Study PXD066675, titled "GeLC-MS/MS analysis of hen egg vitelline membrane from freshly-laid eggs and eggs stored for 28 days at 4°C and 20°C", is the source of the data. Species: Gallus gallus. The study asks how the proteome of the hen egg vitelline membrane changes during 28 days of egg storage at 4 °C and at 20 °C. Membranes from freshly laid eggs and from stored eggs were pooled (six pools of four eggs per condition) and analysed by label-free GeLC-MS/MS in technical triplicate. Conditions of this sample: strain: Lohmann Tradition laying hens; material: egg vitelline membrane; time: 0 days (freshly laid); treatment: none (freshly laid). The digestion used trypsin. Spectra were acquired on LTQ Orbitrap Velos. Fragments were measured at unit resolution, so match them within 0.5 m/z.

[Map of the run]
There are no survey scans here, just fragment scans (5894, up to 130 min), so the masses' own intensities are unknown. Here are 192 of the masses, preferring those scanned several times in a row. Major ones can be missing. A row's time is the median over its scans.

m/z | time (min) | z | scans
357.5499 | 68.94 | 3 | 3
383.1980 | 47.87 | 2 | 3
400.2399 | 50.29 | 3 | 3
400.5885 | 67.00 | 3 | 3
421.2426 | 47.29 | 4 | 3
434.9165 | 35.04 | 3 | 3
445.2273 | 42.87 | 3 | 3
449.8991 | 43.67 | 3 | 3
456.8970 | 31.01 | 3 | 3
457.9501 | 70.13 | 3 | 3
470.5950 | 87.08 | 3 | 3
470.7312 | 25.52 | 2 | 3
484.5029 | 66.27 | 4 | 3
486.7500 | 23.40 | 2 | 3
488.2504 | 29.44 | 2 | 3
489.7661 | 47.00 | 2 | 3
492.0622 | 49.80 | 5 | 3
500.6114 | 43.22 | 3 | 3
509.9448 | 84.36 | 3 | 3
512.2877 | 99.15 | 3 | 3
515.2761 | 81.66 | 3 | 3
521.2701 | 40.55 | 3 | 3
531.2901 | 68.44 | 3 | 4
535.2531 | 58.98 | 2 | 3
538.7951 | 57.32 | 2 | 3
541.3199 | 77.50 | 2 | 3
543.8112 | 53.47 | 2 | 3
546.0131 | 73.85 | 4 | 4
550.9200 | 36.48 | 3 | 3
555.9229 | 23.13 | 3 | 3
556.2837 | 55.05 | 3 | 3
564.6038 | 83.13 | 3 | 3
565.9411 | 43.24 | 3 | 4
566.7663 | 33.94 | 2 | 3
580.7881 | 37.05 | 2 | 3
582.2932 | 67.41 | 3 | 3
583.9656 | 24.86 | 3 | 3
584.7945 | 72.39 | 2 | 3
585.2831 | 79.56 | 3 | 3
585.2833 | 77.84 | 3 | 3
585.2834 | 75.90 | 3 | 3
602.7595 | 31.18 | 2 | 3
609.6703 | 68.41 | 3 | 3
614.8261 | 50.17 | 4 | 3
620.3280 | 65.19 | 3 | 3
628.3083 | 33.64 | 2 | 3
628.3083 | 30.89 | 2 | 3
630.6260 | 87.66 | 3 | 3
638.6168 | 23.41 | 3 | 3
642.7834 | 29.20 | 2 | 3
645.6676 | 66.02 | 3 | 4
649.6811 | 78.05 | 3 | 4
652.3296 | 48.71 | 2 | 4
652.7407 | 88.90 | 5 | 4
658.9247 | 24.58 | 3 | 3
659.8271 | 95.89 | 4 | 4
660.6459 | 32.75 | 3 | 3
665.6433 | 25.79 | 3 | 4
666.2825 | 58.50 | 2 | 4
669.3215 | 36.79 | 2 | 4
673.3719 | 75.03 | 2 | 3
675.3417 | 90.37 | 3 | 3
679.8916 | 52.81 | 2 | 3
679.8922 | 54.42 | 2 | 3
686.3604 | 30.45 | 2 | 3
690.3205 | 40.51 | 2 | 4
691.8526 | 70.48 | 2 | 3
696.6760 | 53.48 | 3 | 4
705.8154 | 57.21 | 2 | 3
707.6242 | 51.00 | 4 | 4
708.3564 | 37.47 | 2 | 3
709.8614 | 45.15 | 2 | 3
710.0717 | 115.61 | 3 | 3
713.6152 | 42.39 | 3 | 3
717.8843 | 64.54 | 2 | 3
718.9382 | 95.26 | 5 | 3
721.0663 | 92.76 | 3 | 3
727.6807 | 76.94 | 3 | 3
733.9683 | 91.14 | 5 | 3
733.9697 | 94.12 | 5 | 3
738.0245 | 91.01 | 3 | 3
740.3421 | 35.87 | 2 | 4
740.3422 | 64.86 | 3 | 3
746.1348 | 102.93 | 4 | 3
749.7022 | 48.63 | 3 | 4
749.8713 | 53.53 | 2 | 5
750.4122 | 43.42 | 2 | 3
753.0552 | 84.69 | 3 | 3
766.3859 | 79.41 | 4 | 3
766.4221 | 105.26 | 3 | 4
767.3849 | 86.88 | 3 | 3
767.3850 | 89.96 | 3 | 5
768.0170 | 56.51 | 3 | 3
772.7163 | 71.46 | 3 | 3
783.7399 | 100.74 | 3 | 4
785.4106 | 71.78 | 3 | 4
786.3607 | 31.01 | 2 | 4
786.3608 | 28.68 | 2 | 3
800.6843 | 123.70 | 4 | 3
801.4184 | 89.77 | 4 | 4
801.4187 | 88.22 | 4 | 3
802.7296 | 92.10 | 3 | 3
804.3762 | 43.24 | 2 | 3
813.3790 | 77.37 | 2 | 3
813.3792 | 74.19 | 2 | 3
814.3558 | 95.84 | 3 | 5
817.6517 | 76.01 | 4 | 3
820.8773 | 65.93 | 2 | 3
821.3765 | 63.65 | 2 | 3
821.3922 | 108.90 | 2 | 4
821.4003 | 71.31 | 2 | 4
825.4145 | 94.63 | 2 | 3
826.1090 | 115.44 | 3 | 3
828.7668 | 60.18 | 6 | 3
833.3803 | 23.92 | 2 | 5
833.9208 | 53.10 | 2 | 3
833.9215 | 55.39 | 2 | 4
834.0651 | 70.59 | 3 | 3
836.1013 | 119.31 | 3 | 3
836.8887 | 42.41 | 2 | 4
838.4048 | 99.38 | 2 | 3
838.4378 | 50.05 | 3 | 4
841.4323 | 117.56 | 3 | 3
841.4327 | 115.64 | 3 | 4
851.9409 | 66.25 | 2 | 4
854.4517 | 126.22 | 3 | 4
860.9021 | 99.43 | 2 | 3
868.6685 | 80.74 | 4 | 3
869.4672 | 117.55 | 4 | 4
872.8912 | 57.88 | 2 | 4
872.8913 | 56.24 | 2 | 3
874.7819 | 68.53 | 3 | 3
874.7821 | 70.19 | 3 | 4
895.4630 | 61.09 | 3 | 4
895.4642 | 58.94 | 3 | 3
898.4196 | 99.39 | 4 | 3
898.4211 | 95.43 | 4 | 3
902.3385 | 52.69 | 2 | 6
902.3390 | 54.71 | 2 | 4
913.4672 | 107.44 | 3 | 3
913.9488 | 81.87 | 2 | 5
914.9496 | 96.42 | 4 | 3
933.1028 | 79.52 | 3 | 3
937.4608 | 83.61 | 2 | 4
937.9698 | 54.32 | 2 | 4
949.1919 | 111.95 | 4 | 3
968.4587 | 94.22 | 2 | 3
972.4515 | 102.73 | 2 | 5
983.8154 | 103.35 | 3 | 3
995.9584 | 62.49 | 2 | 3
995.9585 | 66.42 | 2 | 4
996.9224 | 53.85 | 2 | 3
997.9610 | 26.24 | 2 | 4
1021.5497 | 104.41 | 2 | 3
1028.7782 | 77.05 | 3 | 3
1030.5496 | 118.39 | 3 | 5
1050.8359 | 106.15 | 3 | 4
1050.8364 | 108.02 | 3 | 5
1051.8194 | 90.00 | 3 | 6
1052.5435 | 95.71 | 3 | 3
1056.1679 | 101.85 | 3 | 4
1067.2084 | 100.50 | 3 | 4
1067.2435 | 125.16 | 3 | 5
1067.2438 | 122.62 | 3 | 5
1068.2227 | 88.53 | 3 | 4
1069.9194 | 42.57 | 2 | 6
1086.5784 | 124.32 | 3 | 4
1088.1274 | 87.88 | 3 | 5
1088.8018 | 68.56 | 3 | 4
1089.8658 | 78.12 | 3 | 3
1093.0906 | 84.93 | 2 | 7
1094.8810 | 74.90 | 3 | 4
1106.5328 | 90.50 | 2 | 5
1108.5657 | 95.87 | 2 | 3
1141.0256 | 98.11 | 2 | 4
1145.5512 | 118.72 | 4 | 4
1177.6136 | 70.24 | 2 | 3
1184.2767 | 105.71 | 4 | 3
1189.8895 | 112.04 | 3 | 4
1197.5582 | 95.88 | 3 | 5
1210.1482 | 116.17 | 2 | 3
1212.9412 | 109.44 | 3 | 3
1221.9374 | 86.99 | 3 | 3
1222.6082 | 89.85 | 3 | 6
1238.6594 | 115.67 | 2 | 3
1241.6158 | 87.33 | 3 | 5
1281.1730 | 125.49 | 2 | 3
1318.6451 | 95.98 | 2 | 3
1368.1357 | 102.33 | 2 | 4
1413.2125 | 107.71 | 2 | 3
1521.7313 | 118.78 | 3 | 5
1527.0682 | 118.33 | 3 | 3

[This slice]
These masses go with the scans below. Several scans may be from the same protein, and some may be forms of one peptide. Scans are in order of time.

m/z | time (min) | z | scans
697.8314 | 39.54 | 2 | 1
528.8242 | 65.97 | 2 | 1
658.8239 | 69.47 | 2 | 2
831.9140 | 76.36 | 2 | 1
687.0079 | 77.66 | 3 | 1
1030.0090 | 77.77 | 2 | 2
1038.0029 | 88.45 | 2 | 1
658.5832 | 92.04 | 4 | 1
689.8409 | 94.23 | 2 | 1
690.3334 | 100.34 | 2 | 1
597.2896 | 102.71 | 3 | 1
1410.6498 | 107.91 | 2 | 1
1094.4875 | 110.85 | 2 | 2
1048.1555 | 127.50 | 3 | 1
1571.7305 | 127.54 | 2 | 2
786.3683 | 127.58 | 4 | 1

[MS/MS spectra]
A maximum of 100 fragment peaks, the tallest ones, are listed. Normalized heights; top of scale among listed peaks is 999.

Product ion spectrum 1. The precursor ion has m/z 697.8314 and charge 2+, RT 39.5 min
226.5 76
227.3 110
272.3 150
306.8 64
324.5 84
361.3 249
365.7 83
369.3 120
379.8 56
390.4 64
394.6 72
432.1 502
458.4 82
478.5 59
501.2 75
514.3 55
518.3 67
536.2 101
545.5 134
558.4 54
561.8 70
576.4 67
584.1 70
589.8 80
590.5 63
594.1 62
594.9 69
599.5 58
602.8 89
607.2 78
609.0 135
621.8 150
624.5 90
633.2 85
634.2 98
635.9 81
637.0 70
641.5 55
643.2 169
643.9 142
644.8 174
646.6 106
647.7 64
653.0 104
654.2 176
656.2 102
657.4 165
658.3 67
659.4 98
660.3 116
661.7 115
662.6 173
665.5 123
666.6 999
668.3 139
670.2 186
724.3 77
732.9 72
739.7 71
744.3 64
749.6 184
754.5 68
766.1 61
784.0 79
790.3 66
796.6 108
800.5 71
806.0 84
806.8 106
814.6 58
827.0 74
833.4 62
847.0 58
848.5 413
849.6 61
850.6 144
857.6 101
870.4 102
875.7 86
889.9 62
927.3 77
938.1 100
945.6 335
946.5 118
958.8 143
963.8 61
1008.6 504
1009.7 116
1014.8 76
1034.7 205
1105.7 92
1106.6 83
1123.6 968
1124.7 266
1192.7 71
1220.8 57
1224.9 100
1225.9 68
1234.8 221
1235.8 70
Marked peaks:
- 1123.6: y10
- 1008.6: y9
- 432.1: y4
- 848.5: y8
- 945.6: b8-H2O
- 1124.7: y10 13C
- 361.3: y3
- 1034.7: b9
- 272.3: b2
- 850.6: b7
- 545.5: y5
- 369.3: b3-H2O
- 946.5: b8-H2O 13C
- 1009.7: y9 13C
- 646.6: y6
- 1224.9: y11
- 634.2: b5
- 1105.7: y10-H2O
- 1225.9: y11 13C
- 849.6: y8 13C
- 1220.8: b11
Sequence: [Carbamidomethyl]-LTDC[Carbamidomethyl]SDTIASVR
Posterior probability: 0.65
Source protein: Olfactomedin-like protein 3 (OLFML3, Q25C36), if the peptide is right

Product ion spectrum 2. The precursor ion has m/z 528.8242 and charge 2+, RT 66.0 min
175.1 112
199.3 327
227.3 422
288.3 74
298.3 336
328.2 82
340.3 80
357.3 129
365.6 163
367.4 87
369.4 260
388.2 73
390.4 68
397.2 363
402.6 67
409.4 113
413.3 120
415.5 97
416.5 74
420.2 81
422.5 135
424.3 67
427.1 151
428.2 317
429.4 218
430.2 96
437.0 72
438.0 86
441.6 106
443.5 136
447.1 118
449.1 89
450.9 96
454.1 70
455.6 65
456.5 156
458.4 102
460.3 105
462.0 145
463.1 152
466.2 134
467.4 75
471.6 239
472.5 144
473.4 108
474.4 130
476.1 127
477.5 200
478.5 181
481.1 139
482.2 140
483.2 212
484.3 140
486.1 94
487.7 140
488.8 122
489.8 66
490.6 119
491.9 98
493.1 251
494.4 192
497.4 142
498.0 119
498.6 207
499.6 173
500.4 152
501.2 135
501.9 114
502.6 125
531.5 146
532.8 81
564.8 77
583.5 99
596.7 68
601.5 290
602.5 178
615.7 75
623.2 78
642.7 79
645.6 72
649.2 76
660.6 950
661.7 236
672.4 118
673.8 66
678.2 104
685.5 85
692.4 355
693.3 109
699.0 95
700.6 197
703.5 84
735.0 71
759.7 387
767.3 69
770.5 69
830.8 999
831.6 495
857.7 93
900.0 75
Marked peaks:
- 830.8: y8
- 660.6: y6
- 831.6: y8 13C
- 227.3: b2
- 759.7: y7
- 397.2: b4
- 298.3: b3
- 199.3: a2
- 369.4: y3-H2O or a4
- 661.7: y6 13C
- 531.5: y5
- 474.4: y4
- 583.5: b6
- 288.3: y2
Sequence: LLAVEGSVLR
Posterior probability: 0.95
Source protein: Unconventional myosin-Ic (MYO1C, Q5ZLA6)

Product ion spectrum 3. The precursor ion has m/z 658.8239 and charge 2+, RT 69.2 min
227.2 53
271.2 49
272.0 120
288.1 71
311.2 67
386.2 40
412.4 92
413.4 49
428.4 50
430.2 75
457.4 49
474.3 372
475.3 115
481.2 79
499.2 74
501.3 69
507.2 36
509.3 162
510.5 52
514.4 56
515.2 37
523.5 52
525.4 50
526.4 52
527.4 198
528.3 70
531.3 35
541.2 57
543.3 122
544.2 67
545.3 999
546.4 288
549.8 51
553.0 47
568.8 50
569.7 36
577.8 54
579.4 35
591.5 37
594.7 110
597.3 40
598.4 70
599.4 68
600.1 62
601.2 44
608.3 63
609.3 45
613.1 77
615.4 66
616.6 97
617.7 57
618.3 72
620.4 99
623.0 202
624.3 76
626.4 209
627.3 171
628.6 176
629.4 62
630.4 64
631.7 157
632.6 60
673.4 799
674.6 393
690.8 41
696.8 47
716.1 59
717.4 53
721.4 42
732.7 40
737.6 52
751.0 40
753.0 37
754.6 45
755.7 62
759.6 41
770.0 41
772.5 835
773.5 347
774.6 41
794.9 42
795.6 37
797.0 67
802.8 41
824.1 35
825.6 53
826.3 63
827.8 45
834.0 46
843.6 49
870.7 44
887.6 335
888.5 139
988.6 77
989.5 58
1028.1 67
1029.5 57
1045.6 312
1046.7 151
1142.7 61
Marked peaks: no assignments
Sequence: unassigned

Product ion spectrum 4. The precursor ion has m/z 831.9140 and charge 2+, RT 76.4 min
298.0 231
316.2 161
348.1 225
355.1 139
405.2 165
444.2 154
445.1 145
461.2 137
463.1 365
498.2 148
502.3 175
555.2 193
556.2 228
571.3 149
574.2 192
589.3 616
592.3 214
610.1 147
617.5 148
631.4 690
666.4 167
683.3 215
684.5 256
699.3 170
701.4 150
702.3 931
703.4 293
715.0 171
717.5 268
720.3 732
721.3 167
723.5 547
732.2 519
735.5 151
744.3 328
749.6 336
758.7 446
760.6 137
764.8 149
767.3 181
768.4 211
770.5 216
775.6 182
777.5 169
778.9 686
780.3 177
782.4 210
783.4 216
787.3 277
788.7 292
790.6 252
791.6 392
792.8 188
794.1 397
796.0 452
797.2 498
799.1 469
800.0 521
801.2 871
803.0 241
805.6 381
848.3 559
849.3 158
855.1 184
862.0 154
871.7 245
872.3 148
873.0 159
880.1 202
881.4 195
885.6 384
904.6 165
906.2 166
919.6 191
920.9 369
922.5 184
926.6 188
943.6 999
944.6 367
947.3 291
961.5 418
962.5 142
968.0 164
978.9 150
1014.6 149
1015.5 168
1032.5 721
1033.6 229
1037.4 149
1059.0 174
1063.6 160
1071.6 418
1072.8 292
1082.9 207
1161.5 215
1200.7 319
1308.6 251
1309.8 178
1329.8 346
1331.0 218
Marked peaks:
- 943.6: b8
- 702.3: b6 or y6-H2O
- 720.3: y6
- 1032.5: y9
- 631.4: b5
- 848.3: y7
- 961.5: y8
- 1071.6: b9
- 944.6: b8 13C
- 463.1: y4
- 1329.8: b11
- 1200.7: b10
- 684.5: b6-H2O
- 1308.6: y11
- 1033.6: y9 13C
- 1331.0: b11 13C
- 1161.5: y10
- 592.3: y5
- 574.2: y5-H2O
- 775.6: y13++
- 1309.8: y11 13C
- 502.3: b4
- 721.3: y6 13C
- 849.3: y7 13C
- 962.5: y8 13C
Sequence: LLKFEALQQEEGEE
Posterior probability: 0.99
Source protein: Riboflavin-binding protein (P02752)

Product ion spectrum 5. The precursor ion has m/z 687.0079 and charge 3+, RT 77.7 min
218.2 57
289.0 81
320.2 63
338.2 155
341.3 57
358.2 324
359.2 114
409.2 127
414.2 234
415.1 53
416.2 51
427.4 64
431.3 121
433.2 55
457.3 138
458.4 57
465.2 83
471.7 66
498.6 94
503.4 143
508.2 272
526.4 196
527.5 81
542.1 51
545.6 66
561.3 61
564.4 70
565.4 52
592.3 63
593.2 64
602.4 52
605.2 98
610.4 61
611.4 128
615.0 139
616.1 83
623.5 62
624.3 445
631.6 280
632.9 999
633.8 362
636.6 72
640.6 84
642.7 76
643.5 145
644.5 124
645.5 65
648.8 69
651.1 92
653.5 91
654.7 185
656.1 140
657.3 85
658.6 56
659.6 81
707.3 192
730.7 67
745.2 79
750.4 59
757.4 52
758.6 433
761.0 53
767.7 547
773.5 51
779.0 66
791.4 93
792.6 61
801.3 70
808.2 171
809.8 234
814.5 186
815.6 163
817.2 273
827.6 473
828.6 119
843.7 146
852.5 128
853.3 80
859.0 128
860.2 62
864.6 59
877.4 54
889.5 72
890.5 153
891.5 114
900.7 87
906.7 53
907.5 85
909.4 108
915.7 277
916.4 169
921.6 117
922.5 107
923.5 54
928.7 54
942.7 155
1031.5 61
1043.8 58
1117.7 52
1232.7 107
Marked peaks:
- 767.7: y13++
- 827.6: y7
- 758.6: y13-H2O++
- 631.6: y5
- 817.2: y14++
- 526.4: b5
- 942.7: y8
- 503.4: y4
- 852.5: y15++
- 828.6: y7 13C
- 909.4: y16++
- 1232.7: b11
- 527.5: b5 13C
- 730.7: y6
- 779.0: b14++
- 427.4: b4
- 623.5: b6-H2O
- 1043.8: y9
- 1117.7: b10
Sequence: EILAVDC[Carbamidomethyl]SQTDPVQSQLR
Posterior probability: 0.99
Source protein: Clusterin (CLU, A0A8V0Y0J2)

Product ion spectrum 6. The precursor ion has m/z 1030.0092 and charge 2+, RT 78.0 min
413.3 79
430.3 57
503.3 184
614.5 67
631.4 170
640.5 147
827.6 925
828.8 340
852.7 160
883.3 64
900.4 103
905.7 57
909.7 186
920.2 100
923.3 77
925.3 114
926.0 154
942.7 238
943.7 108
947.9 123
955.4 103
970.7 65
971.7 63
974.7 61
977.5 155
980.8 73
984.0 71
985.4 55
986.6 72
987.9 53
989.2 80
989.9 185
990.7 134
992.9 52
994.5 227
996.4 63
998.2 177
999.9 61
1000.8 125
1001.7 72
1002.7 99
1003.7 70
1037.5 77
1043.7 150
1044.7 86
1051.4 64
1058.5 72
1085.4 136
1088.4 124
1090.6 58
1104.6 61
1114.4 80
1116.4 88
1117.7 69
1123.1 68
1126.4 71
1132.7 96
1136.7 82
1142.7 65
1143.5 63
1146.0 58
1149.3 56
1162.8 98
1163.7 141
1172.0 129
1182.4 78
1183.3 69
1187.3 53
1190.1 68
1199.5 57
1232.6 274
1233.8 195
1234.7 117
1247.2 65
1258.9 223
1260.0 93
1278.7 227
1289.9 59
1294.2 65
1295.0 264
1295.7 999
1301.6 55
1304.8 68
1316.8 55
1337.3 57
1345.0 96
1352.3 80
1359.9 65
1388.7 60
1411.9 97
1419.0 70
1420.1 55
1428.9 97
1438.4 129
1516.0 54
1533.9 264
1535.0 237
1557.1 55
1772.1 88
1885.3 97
Same neutral mass as scan 5, in a different charge state and at about the same time. Recurring here: scan 5's b11, y4, y5, y7, y8, y9 and y15++.
Marked peaks:
- 827.6: y7
- 1232.6: b11
- 1533.9: y13
- 942.7: y8
- 1535.0: y13 13C
- 1258.9: y11
- 503.3: y4
- 631.4: y5
- 852.7: y15++
- 1043.7: y9
- 943.7: y8 13C
- 1411.9: b13-NH3
- 1428.9: b13
- 1260.0: y11 13C
- 1772.1: b16
- 1044.7: y9 13C
- 614.5: y5-NH3
- 1301.6: a12
Sequence: EILAVDC[Carbamidomethyl]SQTDPVQSQLR
Posterior probability: 0.99
Source protein: Clusterin (CLU, A0A8V0Y0J2)

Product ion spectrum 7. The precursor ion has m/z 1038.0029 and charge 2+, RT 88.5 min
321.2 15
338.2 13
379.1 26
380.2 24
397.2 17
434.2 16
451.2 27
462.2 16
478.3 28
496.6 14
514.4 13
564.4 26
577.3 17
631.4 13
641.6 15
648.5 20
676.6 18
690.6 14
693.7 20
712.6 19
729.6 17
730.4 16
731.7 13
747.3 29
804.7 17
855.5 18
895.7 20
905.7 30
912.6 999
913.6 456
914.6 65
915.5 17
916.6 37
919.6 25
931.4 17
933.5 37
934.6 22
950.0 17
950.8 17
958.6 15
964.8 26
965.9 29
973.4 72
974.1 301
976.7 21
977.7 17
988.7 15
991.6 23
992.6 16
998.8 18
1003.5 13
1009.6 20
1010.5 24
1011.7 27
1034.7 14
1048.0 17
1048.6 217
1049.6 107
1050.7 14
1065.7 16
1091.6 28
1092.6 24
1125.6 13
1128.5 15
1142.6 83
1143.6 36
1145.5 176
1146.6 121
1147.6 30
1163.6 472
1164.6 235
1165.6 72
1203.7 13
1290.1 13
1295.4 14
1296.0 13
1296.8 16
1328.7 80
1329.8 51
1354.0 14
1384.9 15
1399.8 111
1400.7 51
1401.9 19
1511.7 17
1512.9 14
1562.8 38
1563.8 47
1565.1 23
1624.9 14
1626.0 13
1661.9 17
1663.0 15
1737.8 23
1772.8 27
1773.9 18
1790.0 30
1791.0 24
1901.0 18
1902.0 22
Marked peaks:
- 912.6: y7
- 1163.6: b9
- 913.6: y7 13C
- 1164.6: b9 13C
- 1048.6: b8
- 1145.5: b9-H2O
- 1146.6: b9-H2O 13C
- 1399.8: y11
- 1049.6: b8 13C
- 1142.6: y9
- 1328.7: y10
- 1400.7: y11 13C
- 1329.8: y10 13C
- 1562.8: y12
- 916.6: b7-NH3
- 933.5: b7
- 1143.6: y9 13C
- 1790.0: y14
- 905.7: a7
- 1772.8: y14-NH3
- 564.4: y4
- 1010.5: y8-NH3
- 1791.0: y14 13C
- 1737.8: b14
- 934.6: b7 13C
- 648.5: a5
- 1773.9: y14-NH3 13C
Sequence: ERQVYAWDDGYQIIYR
Posterior probability: 0.99
Source protein: Olfactomedin-like protein 3 (OLFML3, Q25C36)

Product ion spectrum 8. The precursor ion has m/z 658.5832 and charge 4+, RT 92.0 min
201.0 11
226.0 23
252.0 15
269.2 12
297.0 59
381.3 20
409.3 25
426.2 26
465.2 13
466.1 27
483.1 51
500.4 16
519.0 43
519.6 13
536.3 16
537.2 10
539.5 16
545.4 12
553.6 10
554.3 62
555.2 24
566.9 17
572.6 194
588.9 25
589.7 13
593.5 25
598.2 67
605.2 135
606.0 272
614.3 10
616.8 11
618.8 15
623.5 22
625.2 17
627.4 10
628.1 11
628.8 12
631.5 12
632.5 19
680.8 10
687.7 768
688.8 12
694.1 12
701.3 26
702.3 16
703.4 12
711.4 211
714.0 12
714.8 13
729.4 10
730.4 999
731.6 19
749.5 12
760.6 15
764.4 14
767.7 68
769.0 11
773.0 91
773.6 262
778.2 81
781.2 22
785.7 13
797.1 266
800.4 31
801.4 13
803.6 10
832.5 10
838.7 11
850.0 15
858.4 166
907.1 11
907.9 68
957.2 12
Marked peaks:
- 730.4: y20+++
- 687.7: y18+++
- 797.1: y22+++
- 711.4: y6-H2O or y19+++
- 572.6: y15+++
- 858.4: y15++
- 778.2: y14++ or b15++
- 554.3: b6-H2O
- 297.0: b3-H2O
- 483.1: b5-H2O
- 800.4: b8-H2O
- 426.2: b4-H2O
- 701.3: b7-H2O
- 588.9: y10++
- 226.0: b2-H2O
- 801.4: b8-H2O 13C
Sequence: ENAEGAFVVC[Carbamidomethyl]GALHVAYNTRLPSR
Posterior probability: 0.99
Source protein: Olfactomedin-like protein 3 (OLFML3, Q25C36)

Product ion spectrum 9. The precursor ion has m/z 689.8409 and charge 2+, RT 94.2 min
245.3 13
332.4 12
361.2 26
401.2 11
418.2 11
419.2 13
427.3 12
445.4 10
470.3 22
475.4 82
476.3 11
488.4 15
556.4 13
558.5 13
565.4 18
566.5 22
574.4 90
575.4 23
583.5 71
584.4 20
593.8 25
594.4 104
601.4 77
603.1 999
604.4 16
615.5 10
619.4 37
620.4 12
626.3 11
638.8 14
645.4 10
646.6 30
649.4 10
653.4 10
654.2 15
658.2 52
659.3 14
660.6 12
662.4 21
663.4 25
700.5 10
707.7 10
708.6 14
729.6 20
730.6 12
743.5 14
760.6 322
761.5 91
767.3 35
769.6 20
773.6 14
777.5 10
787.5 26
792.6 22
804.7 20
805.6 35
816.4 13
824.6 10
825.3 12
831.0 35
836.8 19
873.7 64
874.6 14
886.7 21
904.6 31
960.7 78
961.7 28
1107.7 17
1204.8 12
Marked peaks:
- 603.1: y10++
- 760.6: y6
- 761.5: y6 13C
- 574.4: y5
- 475.4: y4
- 960.7: y8
- 601.4: b6-H2O
- 873.7: y7
- 619.4: b6
- 805.6: b7
- 904.6: b8
- 646.6: y11++
- 961.7: y8 13C
- 361.2: y3
- 787.5: b7-H2O
- 575.4: y5 13C
- 886.7: b8-H2O
- 874.6: y7 13C
- 620.4: b6 13C
- 476.3: y4 13C
Sequence: SSPFSIWVNGER
Posterior probability: 0.99
Source protein: Clusterin (CLU, A0A8V0Y0J2)

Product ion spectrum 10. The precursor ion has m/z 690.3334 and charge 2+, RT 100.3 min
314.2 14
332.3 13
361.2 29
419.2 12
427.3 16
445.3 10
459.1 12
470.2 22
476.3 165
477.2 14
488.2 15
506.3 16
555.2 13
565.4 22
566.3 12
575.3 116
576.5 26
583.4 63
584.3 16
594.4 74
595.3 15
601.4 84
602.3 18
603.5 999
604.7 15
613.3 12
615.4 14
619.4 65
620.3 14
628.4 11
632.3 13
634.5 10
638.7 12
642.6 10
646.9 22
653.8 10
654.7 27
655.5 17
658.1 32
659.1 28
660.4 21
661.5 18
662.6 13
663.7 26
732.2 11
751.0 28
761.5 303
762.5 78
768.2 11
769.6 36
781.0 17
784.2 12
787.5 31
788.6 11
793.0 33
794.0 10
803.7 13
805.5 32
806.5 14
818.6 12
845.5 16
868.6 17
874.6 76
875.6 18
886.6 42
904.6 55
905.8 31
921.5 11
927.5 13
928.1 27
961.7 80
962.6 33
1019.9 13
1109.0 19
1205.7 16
Compared with scan 9, the neutral mass is about 0.98 Da heavier. Recurring here: that scan's b6, b7, b8, y3, y10++ and y11++.
Marked peaks:
- 603.5: y10++
- 761.5: y6
- 476.3: y4
- 575.3: y5
- 601.4: b6-H2O
- 961.7: y8
- 762.5: y6 13C
- 874.6: y7
- 594.4: y10-H2O++
- 619.4: b6
- 904.6: b8
- 886.6: b8-H2O
- 962.6: y8 13C
- 805.5: b7
- 787.5: b7-H2O
- 361.2: y3
- 576.5: y5 13C
- 646.9: y11++
- 875.6: y7 13C
- 602.3: b6-H2O 13C
- 620.3: b6 13C
- 477.2: y4 13C
- 806.5: b7 13C
- 788.6: b7-H2O 13C
Sequence: SSPFSIWVN[Deamidated]GER
Posterior probability: 0.99
Source protein: Clusterin (CLU, A0A8V0Y0J2)

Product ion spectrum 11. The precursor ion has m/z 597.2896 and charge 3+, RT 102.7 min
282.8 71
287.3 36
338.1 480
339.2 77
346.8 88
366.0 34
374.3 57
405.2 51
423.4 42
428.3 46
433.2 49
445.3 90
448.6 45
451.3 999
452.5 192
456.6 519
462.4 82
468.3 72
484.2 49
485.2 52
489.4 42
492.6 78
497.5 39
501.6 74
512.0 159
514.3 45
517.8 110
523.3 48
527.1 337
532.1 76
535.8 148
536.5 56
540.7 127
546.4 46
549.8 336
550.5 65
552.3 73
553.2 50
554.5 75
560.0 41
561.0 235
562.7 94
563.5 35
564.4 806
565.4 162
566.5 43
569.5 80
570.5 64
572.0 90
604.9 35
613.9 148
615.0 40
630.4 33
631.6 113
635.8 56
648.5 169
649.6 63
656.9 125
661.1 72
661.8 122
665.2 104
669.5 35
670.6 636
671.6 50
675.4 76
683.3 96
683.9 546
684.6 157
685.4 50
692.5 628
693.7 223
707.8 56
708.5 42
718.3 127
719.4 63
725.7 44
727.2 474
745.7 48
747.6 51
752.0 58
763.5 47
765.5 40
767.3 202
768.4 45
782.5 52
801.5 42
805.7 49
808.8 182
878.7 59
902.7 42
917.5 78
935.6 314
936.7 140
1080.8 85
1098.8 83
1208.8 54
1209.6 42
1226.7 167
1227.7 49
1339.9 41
Against scan 7, the neutral mass is about 285.14 Da lighter. The peaks in common include scan 7's y4. Shifted by that mass: scan 7's b7 to 648.5 (b5 here), b8 to 763.5 (b6 here).
Marked peaks:
- 451.3: y3
- 564.4: y4
- 670.6: b11++
- 692.5: y5
- 456.6: y7++
- 338.1: y2
- 727.2: b12++
- 549.8: b9++
- 935.6: b8
- 452.5: y3 13C
- 808.8: b13++
- 648.5: b5
- 1226.7: b10
- 565.4: y4 13C
- 613.9: b10++
- 936.7: b8 13C
- 540.7: b9-H2O++
- 665.2: y10++
- 572.0: y9++
- 445.3: b4-NH3
- 346.8: y5++
- 1098.8: b9
- 462.4: b4
- 649.6: b5 13C
- 1227.7: b10 13C
- 763.5: b6
- 630.4: b5-H2O
Sequence: QVYAWDDGYQIIYR
Posterior probability: 0.99
Source protein: Olfactomedin-like protein 3 (OLFML3, Q25C36)

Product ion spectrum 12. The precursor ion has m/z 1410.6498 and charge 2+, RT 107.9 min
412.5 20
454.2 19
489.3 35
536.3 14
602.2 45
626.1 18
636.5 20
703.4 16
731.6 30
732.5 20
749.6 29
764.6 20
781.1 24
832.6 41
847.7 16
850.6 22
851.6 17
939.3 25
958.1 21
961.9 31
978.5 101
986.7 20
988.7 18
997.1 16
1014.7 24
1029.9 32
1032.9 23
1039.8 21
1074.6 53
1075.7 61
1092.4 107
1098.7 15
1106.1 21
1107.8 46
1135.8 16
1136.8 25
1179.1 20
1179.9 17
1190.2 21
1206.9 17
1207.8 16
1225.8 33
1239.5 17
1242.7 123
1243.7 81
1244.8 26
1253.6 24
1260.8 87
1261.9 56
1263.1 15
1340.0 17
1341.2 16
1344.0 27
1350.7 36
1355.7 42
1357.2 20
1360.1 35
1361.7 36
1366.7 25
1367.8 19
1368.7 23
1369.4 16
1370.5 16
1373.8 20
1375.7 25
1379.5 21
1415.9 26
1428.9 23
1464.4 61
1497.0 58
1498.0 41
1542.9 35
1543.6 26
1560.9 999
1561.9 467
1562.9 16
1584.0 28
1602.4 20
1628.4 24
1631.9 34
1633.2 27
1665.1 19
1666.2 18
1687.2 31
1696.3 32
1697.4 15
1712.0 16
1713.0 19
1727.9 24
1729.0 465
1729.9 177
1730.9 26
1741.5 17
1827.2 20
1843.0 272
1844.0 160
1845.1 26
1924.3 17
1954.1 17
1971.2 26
Marked peaks:
- 1560.9: y13
- 1561.9: y13 13C
- 1729.0: y15
- 1843.0: y16 or b16
- 1729.9: y15 13C
- 1242.7: b11-H2O
- 978.5: b8 or y8
- 1260.8: b11
- 1075.7: b9-NH3
- 1261.9: b11 13C
- 1074.6: b9-H2O
- 832.6: b7-H2O
- 489.3: b4-H2O
- 1542.9: y13-H2O
- 1631.9: y14
- 749.6: b6
- 1366.7: y11
- 781.1: y13++
- 850.6: b7
- 764.6: y6
- 1367.8: y11 13C
Sequence: EVDYLETQNPAPPC[Carbamidomethyl]VEVDEVLM[Oxidation]EK
Posterior probability: 0.99
Source protein: Olfactomedin-like protein 3 (OLFML3, Q25C36)

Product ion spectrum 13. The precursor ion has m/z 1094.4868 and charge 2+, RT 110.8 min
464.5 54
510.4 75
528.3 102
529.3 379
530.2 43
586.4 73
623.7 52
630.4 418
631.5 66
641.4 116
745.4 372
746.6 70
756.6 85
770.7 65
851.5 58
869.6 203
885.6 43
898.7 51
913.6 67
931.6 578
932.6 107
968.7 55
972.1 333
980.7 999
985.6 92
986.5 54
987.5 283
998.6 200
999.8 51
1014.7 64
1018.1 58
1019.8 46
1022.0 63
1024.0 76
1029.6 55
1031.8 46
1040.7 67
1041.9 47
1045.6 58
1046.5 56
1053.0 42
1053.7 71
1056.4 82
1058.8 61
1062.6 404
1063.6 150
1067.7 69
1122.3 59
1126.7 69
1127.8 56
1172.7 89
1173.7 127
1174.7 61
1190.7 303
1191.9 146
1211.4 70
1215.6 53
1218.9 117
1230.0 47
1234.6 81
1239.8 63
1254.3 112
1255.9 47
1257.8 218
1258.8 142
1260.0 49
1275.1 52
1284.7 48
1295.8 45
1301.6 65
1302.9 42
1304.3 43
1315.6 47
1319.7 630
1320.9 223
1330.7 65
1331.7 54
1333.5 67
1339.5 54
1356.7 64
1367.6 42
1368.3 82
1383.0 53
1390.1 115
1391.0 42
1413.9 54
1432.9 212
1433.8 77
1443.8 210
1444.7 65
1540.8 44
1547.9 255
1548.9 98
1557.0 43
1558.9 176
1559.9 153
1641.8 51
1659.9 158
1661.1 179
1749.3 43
Marked peaks:
- 980.7: y16++
- 1319.7: y10
- 931.6: y7
- 630.4: y5
- 1062.6: y8
- 529.3: y4
- 745.4: y6
- 1190.7: y9
- 1547.9: y12
- 1257.8: b11
- 1432.9: y11
- 1443.8: b12
- 869.6: b8
- 998.6: b9
- 1661.1: y13
- 1558.9: b13
- 1659.9: b14
- 1559.9: b13 13C
- 1063.6: y8 13C
- 1191.9: y9 13C
- 1258.8: b11 13C
- 1173.7: y9-NH3
- 641.4: b6
- 932.6: y7 13C
- 528.3: b5
- 1548.9: y12 13C
- 1172.7: y9-H2O
- 756.6: b7
- 1433.8: y11 13C
- 510.4: b5-H2O
- 1126.7: b10
- 913.6: y7-H2O
- 631.5: y5 13C
- 1301.6: y10-H2O
- 1444.7: b12 13C
- 1239.8: b11-H2O
- 1174.7: y9-NH3 13C
- 1045.6: y8-NH3
- 1127.8: b10 13C
- 999.8: b9 13C
- 1540.8: b13-H2O
- 530.2: y4 13C
Sequence: LDPDSLDIEQMWDTPC[Carbamidomethyl]PR
Posterior probability: 0.99
Source protein: Olfactomedin-like protein 3 (OLFML3, Q25C36)

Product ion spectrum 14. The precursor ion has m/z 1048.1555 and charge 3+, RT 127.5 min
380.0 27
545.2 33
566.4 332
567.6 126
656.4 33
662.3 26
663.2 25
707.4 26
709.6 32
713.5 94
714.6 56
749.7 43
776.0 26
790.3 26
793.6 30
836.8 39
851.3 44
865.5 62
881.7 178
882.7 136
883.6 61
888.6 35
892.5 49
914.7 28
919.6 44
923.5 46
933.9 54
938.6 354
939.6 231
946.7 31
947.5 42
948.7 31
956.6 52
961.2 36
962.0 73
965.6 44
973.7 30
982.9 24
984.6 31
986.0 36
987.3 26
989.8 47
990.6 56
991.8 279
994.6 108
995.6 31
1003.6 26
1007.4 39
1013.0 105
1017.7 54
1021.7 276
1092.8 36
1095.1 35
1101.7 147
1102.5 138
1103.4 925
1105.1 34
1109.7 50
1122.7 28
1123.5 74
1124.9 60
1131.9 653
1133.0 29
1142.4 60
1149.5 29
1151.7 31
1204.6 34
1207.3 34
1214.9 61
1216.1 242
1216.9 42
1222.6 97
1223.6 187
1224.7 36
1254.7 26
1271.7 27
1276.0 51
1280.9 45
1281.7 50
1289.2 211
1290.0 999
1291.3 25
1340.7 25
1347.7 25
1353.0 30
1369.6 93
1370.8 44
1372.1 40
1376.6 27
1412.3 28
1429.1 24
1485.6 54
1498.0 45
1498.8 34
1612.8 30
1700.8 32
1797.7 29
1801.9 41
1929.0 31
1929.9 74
Marked peaks:
- 1103.4: b19++
- 1131.9: b20++
- 938.6: y8
- 566.4: y4
- 1021.7: b18++
- 939.6: y8 13C
- 1289.2: b23++
- 881.7: y7
- 1101.7: y9
- 567.6: y4 13C
- 994.6: b9
- 1222.6: b11
- 713.5: y5
- 1369.6: b12
- 865.5: b8
- 714.6: y5 13C
- 1017.7: y17++
- 1109.7: b10
- 1370.8: b12 13C
- 961.2: y16++
- 1204.6: b11-H2O
- 1929.0: b17
- 995.6: b9 13C
- 1612.8: b14
- 1122.7: b20-H2O++
Sequence: FGLM[Oxidation]EDGVEDIFQDSTQLYGPAFPFFR
Posterior probability: 0.99
Source protein: Clusterin (CLU, A0A8V0Y0J2)

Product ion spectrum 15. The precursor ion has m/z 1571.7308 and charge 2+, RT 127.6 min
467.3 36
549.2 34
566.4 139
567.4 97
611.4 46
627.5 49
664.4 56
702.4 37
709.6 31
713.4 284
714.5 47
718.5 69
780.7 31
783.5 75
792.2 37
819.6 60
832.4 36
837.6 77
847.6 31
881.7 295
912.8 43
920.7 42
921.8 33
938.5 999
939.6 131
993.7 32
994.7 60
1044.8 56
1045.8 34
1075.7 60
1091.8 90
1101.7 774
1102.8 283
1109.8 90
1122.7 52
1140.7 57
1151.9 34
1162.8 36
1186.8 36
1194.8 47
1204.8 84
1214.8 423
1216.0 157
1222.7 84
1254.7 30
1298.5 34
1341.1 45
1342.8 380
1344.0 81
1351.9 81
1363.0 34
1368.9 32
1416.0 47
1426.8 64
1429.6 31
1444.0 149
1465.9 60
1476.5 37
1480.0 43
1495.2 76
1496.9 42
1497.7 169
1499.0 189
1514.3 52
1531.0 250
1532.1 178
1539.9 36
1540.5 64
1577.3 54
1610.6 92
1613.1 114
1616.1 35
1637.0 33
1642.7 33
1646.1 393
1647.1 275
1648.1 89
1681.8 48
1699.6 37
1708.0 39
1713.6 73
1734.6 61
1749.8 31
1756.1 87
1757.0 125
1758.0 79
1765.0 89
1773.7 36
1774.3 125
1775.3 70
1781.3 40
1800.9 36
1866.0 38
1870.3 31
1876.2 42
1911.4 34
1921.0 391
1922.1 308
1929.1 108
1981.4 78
The same neutral mass as scan 14, in a different charge state and at about the same time. Recurring here: scan 14's b9, b10, b11, b17, y5, y7, y8 and y9.
Marked peaks:
- 938.5: y8
- 1101.7: y9
- 1214.8: y10
- 1646.1: y14
- 1921.0: y16
- 1342.8: y11
- 1922.1: y16 13C
- 881.7: y7
- 713.4: y5
- 1102.8: y9 13C
- 1647.1: y14 13C
- 1531.0: y13
- 1532.1: y13 13C
- 1497.7: b13
- 1444.0: y12
- 566.4: y4 or a5
- 939.6: y8 13C
- 1757.0: y15-NH3
- 1929.1: b17
- 1091.8: b10-H2O
- 1109.8: b10
- 1756.1: y15-H2O
- 1222.7: b11
- 1204.8: b11-H2O
- 1351.9: b12-H2O
- 1344.0: y11 13C
- 1758.0: y15-NH3 13C
- 837.6: a8
- 1426.8: y12-NH3
- 994.7: b9
- 1681.8: b15-H2O
- 714.5: y5 13C
- 920.7: y8-H2O
- 1800.9: b16
- 709.6: b6
- 847.6: b8-H2O
Sequence: FGLM[Oxidation]EDGVEDIFQDSTQLYGPAFPFFR
Posterior probability: 0.99
Source protein: Clusterin (CLU, A0A8V0Y0J2)

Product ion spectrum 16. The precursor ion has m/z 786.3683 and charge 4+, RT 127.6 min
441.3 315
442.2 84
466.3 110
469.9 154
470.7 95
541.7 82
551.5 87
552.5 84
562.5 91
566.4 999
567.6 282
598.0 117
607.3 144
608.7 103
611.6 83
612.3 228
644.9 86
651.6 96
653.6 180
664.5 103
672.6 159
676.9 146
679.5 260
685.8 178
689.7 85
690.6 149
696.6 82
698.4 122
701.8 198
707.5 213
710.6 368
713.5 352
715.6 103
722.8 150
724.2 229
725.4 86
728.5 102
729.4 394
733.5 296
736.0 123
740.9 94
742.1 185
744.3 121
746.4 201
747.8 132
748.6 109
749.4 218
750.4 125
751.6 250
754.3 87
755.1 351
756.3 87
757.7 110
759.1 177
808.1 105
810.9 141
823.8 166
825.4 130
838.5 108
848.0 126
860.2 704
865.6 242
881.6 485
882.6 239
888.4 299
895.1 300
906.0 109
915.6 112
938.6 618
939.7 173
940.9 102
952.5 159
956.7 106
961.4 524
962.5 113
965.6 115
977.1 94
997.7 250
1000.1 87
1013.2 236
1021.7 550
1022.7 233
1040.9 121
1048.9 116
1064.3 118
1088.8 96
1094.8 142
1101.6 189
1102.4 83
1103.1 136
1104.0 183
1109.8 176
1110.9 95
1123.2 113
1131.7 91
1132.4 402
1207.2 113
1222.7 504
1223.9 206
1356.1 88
Same neutral mass as scan 14, at another charge and at about the same time. Recurring here: that scan's b19++, b20++, y4, y5, y7, y8, y9 and y16++.
Marked peaks:
- 566.4: y4
- 938.6: y8
- 1021.7: b18++
- 961.4: y16++
- 1222.7: b11
- 881.6: y7
- 713.5: y5
- 441.3: y7++
- 865.6: b8
- 882.6: y7 13C
- 1223.9: b11 13C
- 1101.6: y9
- 939.7: y8 13C
- 823.8: y14++
- 1103.1: b19++
- 1131.7: b20++
- 1102.4: y9 13C
Sequence: FGLM[Oxidation]EDGVEDIFQDSTQLYGPAFPFFR
Posterior probability: 0.90
Source protein: Clusterin (CLU, A0A8V0Y0J2)

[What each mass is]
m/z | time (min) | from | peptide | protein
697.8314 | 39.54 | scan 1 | [Carbamidomethyl]-LTDC[Carbamidomethyl]SDTIASVR (uncertain) | OLFML3, if the peptide is right
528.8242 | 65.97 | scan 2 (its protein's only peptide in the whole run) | LLAVEGSVLR | MYO1C (rests on one peptide)
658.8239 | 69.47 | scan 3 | no label | -
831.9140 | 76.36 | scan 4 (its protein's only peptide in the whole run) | LLKFEALQQEEGEE | Riboflavin-binding protein (P02752) (rests on one peptide)
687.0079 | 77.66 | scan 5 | EILAVDC[Carbamidomethyl]SQTDPVQSQLR | CLU
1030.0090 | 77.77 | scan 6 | EILAVDC[Carbamidomethyl]SQTDPVQSQLR | CLU
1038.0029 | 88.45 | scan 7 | ERQVYAWDDGYQIIYR | OLFML3
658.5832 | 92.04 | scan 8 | ENAEGAFVVC[Carbamidomethyl]GALHVAYNTRLPSR | OLFML3
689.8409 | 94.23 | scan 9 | SSPFSIWVNGER | CLU
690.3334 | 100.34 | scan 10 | SSPFSIWVN[Deamidated]GER | CLU
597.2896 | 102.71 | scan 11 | QVYAWDDGYQIIYR | OLFML3
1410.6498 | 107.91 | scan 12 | EVDYLETQNPAPPC[Carbamidomethyl]VEVDEVLM[Oxidation]EK | OLFML3
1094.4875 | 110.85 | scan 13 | LDPDSLDIEQMWDTPC[Carbamidomethyl]PR | OLFML3
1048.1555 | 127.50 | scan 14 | FGLM[Oxidation]EDGVEDIFQDSTQLYGPAFPFFR | CLU
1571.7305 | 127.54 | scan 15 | FGLM[Oxidation]EDGVEDIFQDSTQLYGPAFPFFR | CLU
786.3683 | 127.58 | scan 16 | FGLM[Oxidation]EDGVEDIFQDSTQLYGPAFPFFR | CLU

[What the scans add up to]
- Scans 5, 6, 9, 10, 14, 15 and 16: 3 peptides of Clusterin (CLU, A0A8V0Y0J2). These scans cover residues 198-209, 231-257 and 360-377 of its 503 residues.
- Scans 7, 8, 11, 12 and 13: 5 peptides of Olfactomedin-like protein 3 (OLFML3, Q25C36). These scans cover residues 91-114, 288-329 and 368-383 of its 392 residues. Scan 1 may belong here too.